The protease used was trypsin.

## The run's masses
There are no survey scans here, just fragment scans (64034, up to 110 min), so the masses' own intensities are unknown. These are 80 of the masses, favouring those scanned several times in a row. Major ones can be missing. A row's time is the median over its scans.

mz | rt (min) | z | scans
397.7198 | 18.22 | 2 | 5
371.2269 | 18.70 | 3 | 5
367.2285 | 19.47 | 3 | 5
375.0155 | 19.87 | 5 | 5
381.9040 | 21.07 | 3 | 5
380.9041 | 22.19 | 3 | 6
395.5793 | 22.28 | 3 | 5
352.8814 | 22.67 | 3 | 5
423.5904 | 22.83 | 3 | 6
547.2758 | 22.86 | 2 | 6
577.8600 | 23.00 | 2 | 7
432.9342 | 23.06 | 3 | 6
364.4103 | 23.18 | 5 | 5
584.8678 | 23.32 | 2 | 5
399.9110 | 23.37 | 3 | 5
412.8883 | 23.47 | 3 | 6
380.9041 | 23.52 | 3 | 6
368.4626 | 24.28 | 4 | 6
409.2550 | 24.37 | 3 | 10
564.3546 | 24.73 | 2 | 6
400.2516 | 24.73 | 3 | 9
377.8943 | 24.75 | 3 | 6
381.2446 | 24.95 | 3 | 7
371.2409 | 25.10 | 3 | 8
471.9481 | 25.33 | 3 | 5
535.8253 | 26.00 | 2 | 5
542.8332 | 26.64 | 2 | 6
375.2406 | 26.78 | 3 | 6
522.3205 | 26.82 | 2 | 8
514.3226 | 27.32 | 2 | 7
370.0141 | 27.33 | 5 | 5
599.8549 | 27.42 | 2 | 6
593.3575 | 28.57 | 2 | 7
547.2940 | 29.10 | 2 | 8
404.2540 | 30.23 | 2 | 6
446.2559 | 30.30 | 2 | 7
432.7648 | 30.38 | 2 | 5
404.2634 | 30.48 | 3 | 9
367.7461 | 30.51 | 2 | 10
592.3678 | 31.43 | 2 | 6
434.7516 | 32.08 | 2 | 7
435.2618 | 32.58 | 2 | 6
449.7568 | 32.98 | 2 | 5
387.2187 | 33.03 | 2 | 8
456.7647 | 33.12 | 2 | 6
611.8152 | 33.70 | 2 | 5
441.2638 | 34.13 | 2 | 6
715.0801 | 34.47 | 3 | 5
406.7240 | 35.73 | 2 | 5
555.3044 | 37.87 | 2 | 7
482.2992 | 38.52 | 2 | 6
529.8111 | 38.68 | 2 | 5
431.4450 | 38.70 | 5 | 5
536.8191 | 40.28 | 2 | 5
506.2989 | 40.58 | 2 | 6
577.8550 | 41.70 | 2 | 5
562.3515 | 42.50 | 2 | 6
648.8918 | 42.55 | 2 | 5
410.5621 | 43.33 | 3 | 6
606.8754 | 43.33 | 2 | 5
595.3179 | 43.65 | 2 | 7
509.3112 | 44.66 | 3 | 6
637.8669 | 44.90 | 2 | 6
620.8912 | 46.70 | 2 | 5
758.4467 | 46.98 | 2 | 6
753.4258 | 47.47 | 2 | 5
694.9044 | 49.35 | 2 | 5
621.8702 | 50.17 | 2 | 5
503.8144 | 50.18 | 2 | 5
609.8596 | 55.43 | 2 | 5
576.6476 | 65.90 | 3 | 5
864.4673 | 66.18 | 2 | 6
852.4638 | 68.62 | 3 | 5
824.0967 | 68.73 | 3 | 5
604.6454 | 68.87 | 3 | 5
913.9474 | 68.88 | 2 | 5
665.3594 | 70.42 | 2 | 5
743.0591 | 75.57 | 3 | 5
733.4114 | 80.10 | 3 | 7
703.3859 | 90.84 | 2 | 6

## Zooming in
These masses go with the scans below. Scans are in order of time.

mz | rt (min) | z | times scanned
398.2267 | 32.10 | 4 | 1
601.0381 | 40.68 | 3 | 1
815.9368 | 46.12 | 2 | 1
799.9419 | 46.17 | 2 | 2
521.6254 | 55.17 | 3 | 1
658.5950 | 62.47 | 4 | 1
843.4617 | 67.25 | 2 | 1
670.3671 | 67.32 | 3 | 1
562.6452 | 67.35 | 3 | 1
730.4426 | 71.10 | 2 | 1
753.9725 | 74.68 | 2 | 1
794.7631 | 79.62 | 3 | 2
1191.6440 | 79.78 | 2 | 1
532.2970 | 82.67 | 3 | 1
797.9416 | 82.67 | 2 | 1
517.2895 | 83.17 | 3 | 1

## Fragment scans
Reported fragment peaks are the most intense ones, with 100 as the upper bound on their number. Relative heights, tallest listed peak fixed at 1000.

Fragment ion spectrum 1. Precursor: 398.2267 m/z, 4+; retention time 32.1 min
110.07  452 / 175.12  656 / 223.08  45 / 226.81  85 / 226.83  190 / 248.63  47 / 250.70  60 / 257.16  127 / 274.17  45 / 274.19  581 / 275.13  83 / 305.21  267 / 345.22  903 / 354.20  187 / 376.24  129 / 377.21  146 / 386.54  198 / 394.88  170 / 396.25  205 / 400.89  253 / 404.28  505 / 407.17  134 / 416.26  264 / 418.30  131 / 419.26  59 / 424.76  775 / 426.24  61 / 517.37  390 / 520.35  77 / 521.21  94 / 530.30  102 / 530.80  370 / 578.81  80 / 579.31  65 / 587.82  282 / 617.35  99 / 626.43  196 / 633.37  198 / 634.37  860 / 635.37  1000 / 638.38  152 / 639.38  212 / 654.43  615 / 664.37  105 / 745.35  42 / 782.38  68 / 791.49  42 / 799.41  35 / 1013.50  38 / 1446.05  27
Peptide: (+304.21)-VLHHGPDNAAVR
Probability: 99%
Peak identities:
345.22 → y3
424.76 → b5(2+)
175.12 → y1
654.43 → b3
274.19 → y2
404.28 → b1
110.07 → H immonium
517.37 → b2
530.80 → b7(2+)
587.82 → b8(2+)
305.21 → whole tag
416.26 → y4
396.25 → b4(2+)
626.43 → a3
354.20 → b7(3+)
407.17 → internal-HGPD
257.16 → y2-17
530.30 → y5
275.13 → internal-HH
578.81 → b8-18(2+)
782.38 → y8-17
579.31 → b8-17(2+)
791.49 → b4
799.41 → y8

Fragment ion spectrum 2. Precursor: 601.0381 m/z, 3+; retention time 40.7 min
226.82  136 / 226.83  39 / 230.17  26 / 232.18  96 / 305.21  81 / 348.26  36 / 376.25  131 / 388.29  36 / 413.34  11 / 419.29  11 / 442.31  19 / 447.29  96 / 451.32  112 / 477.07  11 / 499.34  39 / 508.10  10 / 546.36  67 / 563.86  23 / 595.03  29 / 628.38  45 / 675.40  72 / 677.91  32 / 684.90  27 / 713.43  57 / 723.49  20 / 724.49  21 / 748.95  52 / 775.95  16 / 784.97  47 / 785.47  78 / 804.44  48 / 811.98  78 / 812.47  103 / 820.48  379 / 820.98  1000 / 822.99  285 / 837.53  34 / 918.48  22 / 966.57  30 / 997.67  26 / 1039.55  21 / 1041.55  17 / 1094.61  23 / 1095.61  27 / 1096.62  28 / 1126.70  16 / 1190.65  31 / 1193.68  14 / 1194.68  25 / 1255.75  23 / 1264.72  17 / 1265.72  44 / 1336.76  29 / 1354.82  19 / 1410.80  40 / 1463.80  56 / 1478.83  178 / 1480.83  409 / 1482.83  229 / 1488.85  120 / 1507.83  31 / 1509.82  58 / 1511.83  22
Peptide: (+304.21)-AAVEENK(+304.21)K(+304.21)
Probability: 99%
Peak identities:
376.25 → b1
451.32 → y1
447.29 → b2
305.21 → whole tag
675.40 → b4
546.36 → b3
713.43 → y7(2+)
804.44 → b5
628.38 → y5(2+)
499.34 → y3(2+)
348.26 → a1
677.91 → y6(2+)
595.03 → precursor-18(3+)
997.67 → y3
1255.75 → y5
563.86 → y4(2+)
918.48 → b6
1354.82 → y6
442.31 → y2(2+)
1126.70 → y4
419.29 → a2

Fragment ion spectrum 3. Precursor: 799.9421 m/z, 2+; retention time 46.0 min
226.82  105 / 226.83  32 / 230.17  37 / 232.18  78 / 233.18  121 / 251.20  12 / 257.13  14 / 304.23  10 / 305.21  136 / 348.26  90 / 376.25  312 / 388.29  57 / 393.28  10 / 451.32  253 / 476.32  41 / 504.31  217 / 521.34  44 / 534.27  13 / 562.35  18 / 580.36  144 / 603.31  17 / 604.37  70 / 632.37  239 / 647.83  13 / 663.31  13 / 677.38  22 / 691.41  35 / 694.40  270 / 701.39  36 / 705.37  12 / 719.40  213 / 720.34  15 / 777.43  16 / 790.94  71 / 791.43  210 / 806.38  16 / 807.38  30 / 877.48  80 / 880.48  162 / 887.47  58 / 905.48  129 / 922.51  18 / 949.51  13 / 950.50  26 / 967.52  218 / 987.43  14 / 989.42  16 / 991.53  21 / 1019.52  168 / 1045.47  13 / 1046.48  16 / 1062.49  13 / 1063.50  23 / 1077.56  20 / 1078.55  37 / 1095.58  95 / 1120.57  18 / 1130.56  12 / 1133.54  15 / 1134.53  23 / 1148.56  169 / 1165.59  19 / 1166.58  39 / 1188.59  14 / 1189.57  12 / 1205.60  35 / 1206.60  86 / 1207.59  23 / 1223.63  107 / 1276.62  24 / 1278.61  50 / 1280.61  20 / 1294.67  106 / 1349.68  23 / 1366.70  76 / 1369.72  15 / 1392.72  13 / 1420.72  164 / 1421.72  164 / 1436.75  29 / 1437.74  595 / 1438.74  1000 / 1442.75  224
Peptide: (+304.21)-AQQSWNEK(+304.21)
Probability: 99%
Peak identities:
376.25 → b1
694.40 → y3
451.32 → y1
632.37 → b3
967.52 → y5
504.31 → b2
719.40 → b4
791.43 → precursor-17(2+)
1148.56 → b7
1019.52 → b6
880.48 → y4
580.36 → y2
305.21 → whole tag
905.48 → b5
1223.63 → y7
1095.58 → y6
348.26 → a1
1206.60 → y7-17
877.48 → a5
790.94 → precursor-18(2+)
604.37 → a3
887.47 → b5-18
476.32 → a2
1078.55 → y6-17
701.39 → b4-18
691.41 → a4
950.50 → y5-17
677.38 → y3-17
991.53 → a6
1077.56 → y6-18
1120.57 → a7
562.35 → y2-18
603.31 → y7-18(2+)
257.13 → internal-QQ
949.51 → y5-18
1130.56 → b7-18

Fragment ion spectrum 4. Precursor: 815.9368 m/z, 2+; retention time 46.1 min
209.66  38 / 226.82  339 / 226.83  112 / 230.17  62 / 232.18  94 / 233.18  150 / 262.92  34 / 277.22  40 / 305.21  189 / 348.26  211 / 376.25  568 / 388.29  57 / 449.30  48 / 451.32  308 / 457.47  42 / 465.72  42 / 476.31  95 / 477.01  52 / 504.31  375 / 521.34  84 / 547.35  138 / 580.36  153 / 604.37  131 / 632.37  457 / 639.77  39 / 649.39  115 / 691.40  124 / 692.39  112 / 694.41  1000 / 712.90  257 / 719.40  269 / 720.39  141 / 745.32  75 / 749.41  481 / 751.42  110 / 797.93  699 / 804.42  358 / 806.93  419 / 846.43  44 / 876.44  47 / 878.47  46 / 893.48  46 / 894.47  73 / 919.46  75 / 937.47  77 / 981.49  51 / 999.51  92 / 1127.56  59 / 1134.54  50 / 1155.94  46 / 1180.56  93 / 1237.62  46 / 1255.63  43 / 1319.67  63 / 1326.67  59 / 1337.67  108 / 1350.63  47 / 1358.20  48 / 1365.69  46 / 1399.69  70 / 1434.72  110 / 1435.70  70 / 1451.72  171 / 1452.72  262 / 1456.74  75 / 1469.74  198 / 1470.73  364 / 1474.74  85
Against scan 3, the neutral mass is about 31.99 Da heavier. Shared peaks include that scan's b1, b2, b3, b4, y1, y2 and y3. Shifted by that mass: that scan's b5 to 937.47, b7 to 1180.56, y5 to 999.51, y6 to 1127.56, y7 to 1255.63.
Peptide: (+304.21)-AQQSW(+31.99)NEK(+304.21)
Probability: 90%
Peak identities:
694.41 → y3
376.25 → b1
632.37 → b3
806.93 → precursor-18(2+)
504.31 → b2
451.32 → y1
719.40 → b4
348.26 → a1
305.21 → whole tag
580.36 → y2
604.37 → a3
691.40 → a4
476.31 → a2
1180.56 → b7
999.51 → y5
937.47 → b5
919.46 → b5-18
894.47 → y4-18
1127.56 → y6
981.49 → y5-18
1237.62 → y7-18
1255.63 → y7

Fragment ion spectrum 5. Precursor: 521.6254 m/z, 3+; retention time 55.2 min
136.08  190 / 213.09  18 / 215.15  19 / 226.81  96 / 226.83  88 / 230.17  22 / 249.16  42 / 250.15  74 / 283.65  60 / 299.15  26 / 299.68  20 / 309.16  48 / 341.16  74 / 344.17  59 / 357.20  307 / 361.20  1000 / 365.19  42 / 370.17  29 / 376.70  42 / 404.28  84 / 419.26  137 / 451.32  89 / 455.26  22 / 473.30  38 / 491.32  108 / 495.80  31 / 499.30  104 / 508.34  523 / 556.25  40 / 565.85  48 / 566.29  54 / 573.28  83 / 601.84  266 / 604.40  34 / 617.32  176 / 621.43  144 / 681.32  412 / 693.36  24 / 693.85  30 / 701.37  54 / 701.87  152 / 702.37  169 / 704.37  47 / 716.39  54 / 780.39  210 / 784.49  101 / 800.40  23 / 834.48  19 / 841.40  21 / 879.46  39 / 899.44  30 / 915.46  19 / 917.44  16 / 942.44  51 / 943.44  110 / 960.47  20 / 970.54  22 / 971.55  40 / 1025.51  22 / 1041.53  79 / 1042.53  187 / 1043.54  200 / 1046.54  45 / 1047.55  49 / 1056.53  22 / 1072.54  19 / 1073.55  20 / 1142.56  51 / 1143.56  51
Peptide: (+304.21)-VSITERPDWR
Probability: 99%
Peak identities:
361.20 → y2
601.84 → b8(2+)
491.32 → b2
404.28 → b1
573.28 → y4
344.17 → y2-17
942.44 → y7-17
1143.56 → y9-17 M+1
1142.56 → y9-17
365.19 → y5(2+)
556.25 → y4-17
473.30 → b2-18
604.40 → b3
495.80 → b6(2+)
841.40 → y6-17
834.48 → b5

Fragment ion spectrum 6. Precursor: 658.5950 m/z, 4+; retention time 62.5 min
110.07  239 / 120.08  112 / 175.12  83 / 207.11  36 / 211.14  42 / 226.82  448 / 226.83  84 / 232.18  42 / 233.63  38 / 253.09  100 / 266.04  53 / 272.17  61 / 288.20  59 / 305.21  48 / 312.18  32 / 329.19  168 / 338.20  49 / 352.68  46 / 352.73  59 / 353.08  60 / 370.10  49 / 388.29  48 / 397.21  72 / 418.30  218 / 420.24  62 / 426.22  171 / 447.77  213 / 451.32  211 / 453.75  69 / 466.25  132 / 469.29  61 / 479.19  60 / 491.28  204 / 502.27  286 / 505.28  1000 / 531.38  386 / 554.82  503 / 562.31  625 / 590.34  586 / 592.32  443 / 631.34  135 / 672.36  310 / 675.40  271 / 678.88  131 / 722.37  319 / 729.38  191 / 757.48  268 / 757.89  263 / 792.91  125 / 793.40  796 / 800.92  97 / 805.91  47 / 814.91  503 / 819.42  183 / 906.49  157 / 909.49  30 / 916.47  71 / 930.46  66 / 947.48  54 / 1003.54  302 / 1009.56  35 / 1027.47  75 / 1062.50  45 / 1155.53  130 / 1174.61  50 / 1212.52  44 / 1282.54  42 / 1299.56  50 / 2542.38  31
Peptide: (+304.21)-LLPEHDVAYDGNPLAQQHGPR
Probability: 99%
Peak identities:
505.28 → b6(2+)
793.40 → y7
590.34 → b8(2+)
554.82 → b7(2+)
814.91 → b12(2+)
531.38 → b2
722.37 → y6
1003.54 → y9
502.27 → y9(2+)
757.48 → b4
757.89 → b11(2+)
110.07 → H immonium
418.30 → b1
447.77 → b5(2+)
729.38 → b10(2+)
329.19 → y3
906.49 → y8
466.25 → y4
253.09 → internal-HD
175.12 → y1
397.21 → y7(2+)
453.75 → y8(2+)
272.17 → y2
479.19 → internal-PEHD
1174.61 → y11
305.21 → whole tag
805.91 → b12-18(2+)
211.14 → internal-LP
233.63 → y4(2+)
1009.56 → b6

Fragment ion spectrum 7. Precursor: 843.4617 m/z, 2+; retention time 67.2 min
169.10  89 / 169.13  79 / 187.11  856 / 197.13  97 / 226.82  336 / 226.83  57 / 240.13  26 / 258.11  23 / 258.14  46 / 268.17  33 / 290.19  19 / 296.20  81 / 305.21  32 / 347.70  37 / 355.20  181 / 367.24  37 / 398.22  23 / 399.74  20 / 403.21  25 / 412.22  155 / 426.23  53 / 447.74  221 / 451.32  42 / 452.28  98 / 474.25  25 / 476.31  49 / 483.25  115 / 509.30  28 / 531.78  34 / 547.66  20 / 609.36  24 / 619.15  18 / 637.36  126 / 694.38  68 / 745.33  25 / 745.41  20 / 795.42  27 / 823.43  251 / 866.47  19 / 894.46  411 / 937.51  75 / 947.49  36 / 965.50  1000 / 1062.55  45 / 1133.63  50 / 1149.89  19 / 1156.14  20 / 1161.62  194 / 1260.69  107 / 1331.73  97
Peptide: (+304.21)-FGQGEAAPVVAPAPA
Probability: 99%
Peak identities:
965.50 → b7
187.11 → y2
894.46 → b6
823.43 → b5
1161.62 → b9
355.20 → y4
637.36 → b3
1260.69 → b10
452.28 → b1
197.13 → internal-PV
1331.73 → b11
169.10 → y2-18
296.20 → internal-PVV
169.13 → internal-PV-28
937.51 → a7
694.38 → b4
426.23 → y5
1133.63 → a9
258.14 → y3
1062.55 → b8
367.24 → internal-APVV
947.49 → b7-18
268.17 → internal-APV
305.21 → whole tag
509.30 → b2
240.13 → y3-18
609.36 → a3
258.11 → internal-GEA
866.47 → a6

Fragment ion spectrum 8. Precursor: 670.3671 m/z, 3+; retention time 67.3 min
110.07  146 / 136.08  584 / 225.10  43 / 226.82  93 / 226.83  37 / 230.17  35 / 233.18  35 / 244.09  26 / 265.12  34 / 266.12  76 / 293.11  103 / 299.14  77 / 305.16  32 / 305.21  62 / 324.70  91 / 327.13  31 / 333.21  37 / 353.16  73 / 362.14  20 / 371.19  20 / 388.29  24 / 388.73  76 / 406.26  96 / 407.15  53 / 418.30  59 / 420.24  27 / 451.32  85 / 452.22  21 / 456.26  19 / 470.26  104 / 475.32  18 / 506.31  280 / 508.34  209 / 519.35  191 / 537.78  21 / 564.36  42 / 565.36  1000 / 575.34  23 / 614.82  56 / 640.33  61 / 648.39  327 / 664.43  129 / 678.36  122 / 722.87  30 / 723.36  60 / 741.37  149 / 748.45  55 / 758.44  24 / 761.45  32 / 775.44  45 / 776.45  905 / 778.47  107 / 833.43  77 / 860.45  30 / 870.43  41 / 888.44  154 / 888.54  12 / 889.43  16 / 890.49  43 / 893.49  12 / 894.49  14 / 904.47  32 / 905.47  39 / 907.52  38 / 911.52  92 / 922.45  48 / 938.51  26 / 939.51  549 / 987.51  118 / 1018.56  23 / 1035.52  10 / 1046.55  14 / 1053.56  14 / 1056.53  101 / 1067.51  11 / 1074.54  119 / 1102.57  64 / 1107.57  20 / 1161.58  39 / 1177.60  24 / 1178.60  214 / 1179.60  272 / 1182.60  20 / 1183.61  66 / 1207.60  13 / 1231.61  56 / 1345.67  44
Peptide: (+304.21)-TLEQYYENVGGK(+304.21)
Probability: 99%
Peak identities:
565.36 → y3
776.45 → b4
136.08 → Y immonium
939.51 → b5
648.39 → b3
508.34 → y2
519.35 → b2
664.43 → y4
778.47 → y5
293.11 → internal-YE
406.26 → b1
911.52 → a5
451.32 → y1
299.14 → internal-YY-28
1102.57 → b6
305.21 → whole tag
1231.61 → b7
748.45 → a4
407.15 → internal-YEN
1345.67 → b8
890.49 → y6-17
907.52 → y6
265.12 → internal-YE-28
761.45 → y5-17
327.13 → internal-YY
244.09 → internal-EN
758.44 → b4-18
371.19 → internal-LEQ
1053.56 → y7-17

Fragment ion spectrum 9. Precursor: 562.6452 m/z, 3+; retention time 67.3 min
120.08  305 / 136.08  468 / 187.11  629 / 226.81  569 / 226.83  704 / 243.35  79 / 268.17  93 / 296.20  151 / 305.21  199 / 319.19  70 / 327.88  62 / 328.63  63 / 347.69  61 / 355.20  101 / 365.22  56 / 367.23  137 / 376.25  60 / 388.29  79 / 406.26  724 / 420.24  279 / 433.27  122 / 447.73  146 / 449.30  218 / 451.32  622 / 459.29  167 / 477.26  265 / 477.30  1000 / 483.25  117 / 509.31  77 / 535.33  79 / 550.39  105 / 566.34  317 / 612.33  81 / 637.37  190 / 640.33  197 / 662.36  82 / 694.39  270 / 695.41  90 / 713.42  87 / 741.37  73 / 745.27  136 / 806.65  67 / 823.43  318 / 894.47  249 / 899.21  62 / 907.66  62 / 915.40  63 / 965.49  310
The same neutral mass as scan 7, in a different charge state and at about the same time. Recurring here: that scan's b2, b3, b4, b5, b6, b7, y2 and y4.
Peptide: (+304.21)-FGQGEAAPVVAPAPA
Probability: 99%
Peak identities:
187.11 → y2
823.43 → b5
965.49 → b7
120.08 → F immonium
694.39 → b4
894.47 → b6
305.21 → whole tag
637.37 → b3
296.20 → internal-PVV
367.23 → internal-APVV
355.20 → y4
268.17 → internal-APV
535.33 → internal-PVVAPA
509.31 → b2

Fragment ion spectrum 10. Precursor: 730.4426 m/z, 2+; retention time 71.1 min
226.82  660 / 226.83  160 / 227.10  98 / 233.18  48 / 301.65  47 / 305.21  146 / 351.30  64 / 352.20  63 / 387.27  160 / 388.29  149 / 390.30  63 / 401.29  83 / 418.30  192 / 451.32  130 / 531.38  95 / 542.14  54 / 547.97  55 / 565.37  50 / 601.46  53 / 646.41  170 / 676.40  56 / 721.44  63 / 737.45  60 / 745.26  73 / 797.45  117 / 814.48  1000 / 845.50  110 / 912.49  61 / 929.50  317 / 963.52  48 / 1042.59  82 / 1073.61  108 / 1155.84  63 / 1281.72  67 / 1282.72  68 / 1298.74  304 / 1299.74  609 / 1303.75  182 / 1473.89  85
Peptide: (+304.21)-LIN(+0.98)QAVEIVR
Probability: 99%
Peak identities:
814.48 → y7
929.50 → y8
418.30 → b1
646.41 → b3
387.27 → y3
305.21 → whole tag
797.45 → y7-17
845.50 → b5
1073.61 → b7
531.38 → b2
1042.59 → y9
390.30 → a1
721.44 → precursor-18(2+)

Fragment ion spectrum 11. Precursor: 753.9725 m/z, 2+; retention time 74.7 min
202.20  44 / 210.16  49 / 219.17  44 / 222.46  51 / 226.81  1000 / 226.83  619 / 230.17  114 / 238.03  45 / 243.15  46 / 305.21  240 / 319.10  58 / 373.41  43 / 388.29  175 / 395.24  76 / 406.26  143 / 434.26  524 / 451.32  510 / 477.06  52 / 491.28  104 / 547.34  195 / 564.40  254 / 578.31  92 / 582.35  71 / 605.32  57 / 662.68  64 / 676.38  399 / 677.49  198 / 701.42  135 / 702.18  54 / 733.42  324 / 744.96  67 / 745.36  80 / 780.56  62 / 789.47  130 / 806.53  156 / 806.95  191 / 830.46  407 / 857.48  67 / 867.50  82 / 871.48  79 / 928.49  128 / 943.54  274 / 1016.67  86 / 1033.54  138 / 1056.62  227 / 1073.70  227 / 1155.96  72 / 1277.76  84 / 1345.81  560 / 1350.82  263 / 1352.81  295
Peptide: (+304.21)-EGPIEILK(+304.21)
Probability: 99%
Peak identities:
434.26 → b1
451.32 → y1
830.46 → b5
943.54 → b6
564.40 → y2
305.21 → whole tag
1073.70 → y7
1056.62 → b7
677.49 → y3
806.53 → y4
406.26 → a1
701.42 → b4
491.28 → b2
1016.67 → y6
744.96 → precursor-18(2+)

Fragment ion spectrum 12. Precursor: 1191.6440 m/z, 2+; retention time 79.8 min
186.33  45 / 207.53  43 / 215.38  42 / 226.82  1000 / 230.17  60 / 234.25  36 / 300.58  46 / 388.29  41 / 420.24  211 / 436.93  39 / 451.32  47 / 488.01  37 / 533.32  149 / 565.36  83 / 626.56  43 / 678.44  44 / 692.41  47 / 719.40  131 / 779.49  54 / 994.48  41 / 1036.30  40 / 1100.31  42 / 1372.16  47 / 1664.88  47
Peptide: (+304.21)-DIWPSSQEIQDTINK(+304.21)
Probability: 99%
Peak identities:
420.24 → b1
533.32 → b2
719.40 → b3
565.36 → y2
779.49 → y4
451.32 → y1
678.44 → y3

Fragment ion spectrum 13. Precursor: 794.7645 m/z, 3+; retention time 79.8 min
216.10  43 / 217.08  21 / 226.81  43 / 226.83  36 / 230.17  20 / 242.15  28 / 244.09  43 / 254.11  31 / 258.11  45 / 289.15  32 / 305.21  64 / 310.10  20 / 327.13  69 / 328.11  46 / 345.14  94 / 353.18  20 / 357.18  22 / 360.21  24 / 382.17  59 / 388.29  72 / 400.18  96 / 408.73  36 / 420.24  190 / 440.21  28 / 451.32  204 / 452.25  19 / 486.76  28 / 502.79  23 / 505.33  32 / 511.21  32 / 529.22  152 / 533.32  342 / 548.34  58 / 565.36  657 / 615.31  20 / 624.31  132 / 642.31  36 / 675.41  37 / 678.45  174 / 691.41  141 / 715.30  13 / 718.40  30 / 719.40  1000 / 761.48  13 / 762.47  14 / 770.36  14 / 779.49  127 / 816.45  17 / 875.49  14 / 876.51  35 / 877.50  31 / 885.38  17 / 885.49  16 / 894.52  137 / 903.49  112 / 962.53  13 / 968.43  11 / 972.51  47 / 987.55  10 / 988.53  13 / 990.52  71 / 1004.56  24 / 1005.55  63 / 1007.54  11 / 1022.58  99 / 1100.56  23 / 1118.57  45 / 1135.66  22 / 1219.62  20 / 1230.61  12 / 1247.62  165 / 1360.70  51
Same neutral mass as scan 12, at another charge and at about the same time. Recurring here: scan 12's b1, b2, b3, y1, y2, y3 and y4.
Peptide: (+304.21)-DIWPSSQEIQDTINK(+304.21)
Probability: 99%
Peak identities:
719.40 → b3
565.36 → y2
533.32 → b2
451.32 → y1
420.24 → b1
678.45 → y3
1247.62 → b8
529.22 → internal-PSSQE
691.41 → a3
894.52 → y5
779.49 → y4
903.49 → b5
1022.58 → y6
400.18 → internal-PSSQ
345.14 → internal-SQE
990.52 → b6
327.13 → internal-SQE-18
305.21 → whole tag
1005.55 → y6-17
548.34 → y2-17
1360.70 → b9
972.51 → b6-18
258.11 → internal-QE
1118.57 → b7
216.10 → internal-SQ
244.09 → internal-QD
642.31 → internal-PSSQEI
876.51 → y5-18
505.33 → a2
877.50 → y5-17
242.15 → internal-IQ
1004.56 → y6-18
502.79 → y6-18(2+)
1100.56 → b7-18
1135.66 → y7
357.18 → internal-IQD
217.08 → internal-DT
1219.62 → a8
816.45 → b4
885.49 → b5-18
762.47 → y4-17
875.49 → a5
761.48 → y4-18
962.53 → a6

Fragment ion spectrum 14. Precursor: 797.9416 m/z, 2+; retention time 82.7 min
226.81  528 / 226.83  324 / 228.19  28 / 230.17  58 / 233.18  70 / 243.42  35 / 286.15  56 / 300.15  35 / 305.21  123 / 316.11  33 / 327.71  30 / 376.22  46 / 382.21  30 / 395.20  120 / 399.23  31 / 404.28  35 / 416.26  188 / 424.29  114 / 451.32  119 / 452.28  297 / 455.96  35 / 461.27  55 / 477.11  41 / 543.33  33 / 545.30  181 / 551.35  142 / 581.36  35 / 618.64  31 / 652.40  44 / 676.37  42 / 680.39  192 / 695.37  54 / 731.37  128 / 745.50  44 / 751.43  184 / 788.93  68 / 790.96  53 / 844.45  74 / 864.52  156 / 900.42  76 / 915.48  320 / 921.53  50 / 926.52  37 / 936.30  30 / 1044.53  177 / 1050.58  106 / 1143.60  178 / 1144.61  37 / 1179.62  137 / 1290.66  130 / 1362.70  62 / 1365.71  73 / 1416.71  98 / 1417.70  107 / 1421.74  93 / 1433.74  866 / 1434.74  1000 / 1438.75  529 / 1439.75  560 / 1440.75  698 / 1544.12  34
Peptide: (+304.21)-FVEALGEELQR
Probability: 99%
Peak identities:
915.48 → y8
452.28 → b1
680.39 → b3
416.26 → y3
751.43 → b4
545.30 → y4
1143.60 → y10
1044.53 → y9
864.52 → b5
551.35 → b2
1179.62 → b8
731.37 → y6
305.21 → whole tag
424.29 → a1
1050.58 → b7
844.45 → y7
788.93 → precursor-18(2+)
286.15 → y2-17
921.53 → b6
652.40 → a3
300.15 → internal-VEA
316.11 → internal-GEE
399.23 → y3-17

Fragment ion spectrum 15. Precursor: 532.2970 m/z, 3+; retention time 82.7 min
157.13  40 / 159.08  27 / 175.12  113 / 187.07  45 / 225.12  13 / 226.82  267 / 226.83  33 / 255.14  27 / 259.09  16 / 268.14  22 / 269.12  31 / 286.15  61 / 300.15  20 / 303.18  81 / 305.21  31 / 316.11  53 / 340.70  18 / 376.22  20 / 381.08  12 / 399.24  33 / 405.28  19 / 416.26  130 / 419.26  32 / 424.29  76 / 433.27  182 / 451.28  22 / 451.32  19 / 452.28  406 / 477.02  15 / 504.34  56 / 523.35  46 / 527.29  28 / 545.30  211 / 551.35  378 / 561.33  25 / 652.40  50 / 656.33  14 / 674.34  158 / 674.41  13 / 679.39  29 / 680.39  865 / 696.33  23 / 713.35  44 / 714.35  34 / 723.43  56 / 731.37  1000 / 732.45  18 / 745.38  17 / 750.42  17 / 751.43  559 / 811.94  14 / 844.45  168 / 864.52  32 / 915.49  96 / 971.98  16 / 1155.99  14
Same neutral mass as scan 14, in a different charge state and at about the same time. Recurring here: scan 14's b3, b4, b5, y3, y4, y6, y7 and y8.
Peptide: (+304.21)-FVEALGEELQR
Probability: 99%
Peak identities:
731.37 → y6
680.39 → b3
751.43 → b4
452.28 → b1
551.35 → b2
545.30 → y4
844.45 → y7
674.34 → y5
416.26 → y3
175.12 → y1
915.49 → y8
303.18 → y2
424.29 → a1
286.15 → y2-17
723.43 → a4
316.11 → internal-GEE
652.40 → a3
523.35 → a2
187.07 → internal-GE
713.35 → y6-18
399.24 → y3-17
864.52 → b5
305.21 → whole tag
527.29 → y4-18
159.08 → internal-GE-28
300.15 → internal-VEA
259.09 → internal-EE
656.33 → y5-18

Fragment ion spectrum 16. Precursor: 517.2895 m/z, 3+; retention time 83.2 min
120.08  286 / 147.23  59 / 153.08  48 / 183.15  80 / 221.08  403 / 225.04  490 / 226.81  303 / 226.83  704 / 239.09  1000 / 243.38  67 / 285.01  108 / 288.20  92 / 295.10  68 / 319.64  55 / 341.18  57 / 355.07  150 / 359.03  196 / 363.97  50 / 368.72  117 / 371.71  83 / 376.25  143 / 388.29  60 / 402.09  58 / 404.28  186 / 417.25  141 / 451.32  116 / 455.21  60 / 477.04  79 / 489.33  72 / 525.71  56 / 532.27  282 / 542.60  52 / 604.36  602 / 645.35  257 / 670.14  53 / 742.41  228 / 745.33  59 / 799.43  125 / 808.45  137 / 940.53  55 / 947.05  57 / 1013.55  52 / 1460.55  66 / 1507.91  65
Peptide: (+304.21)-ALDFGPIDELR
Probability: 99%
Peak identities:
604.36 → b3
120.08 → F immonium
532.27 → y4
645.35 → y5
742.41 → y6
376.25 → b1
417.25 → y3
808.45 → b5
799.43 → y7
288.20 → y2
371.71 → y6(2+)
489.33 → b2
455.21 → internal-PIDE

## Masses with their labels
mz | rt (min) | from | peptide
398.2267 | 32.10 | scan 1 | (+304.21)-VLHHGPDNAAVR
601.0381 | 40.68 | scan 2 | (+304.21)-AAVEENK(+304.21)K(+304.21)
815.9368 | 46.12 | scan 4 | (+304.21)-AQQSW(+31.99)NEK(+304.21)
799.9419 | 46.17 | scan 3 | (+304.21)-AQQSWNEK(+304.21)
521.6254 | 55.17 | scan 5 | (+304.21)-VSITERPDWR
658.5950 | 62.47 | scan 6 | (+304.21)-LLPEHDVAYDGNPLAQQHGPR
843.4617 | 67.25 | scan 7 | (+304.21)-FGQGEAAPVVAPAPA
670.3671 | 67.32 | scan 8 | (+304.21)-TLEQYYENVGGK(+304.21)
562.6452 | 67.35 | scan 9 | (+304.21)-FGQGEAAPVVAPAPA
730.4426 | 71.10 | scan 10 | (+304.21)-LIN(+0.98)QAVEIVR
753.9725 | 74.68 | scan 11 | (+304.21)-EGPIEILK(+304.21)
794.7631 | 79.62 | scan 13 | (+304.21)-DIWPSSQEIQDTINK(+304.21)
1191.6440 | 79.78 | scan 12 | (+304.21)-DIWPSSQEIQDTINK(+304.21)
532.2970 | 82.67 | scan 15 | (+304.21)-FVEALGEELQR
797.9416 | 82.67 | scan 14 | (+304.21)-FVEALGEELQR
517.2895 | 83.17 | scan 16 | (+304.21)-ALDFGPIDELR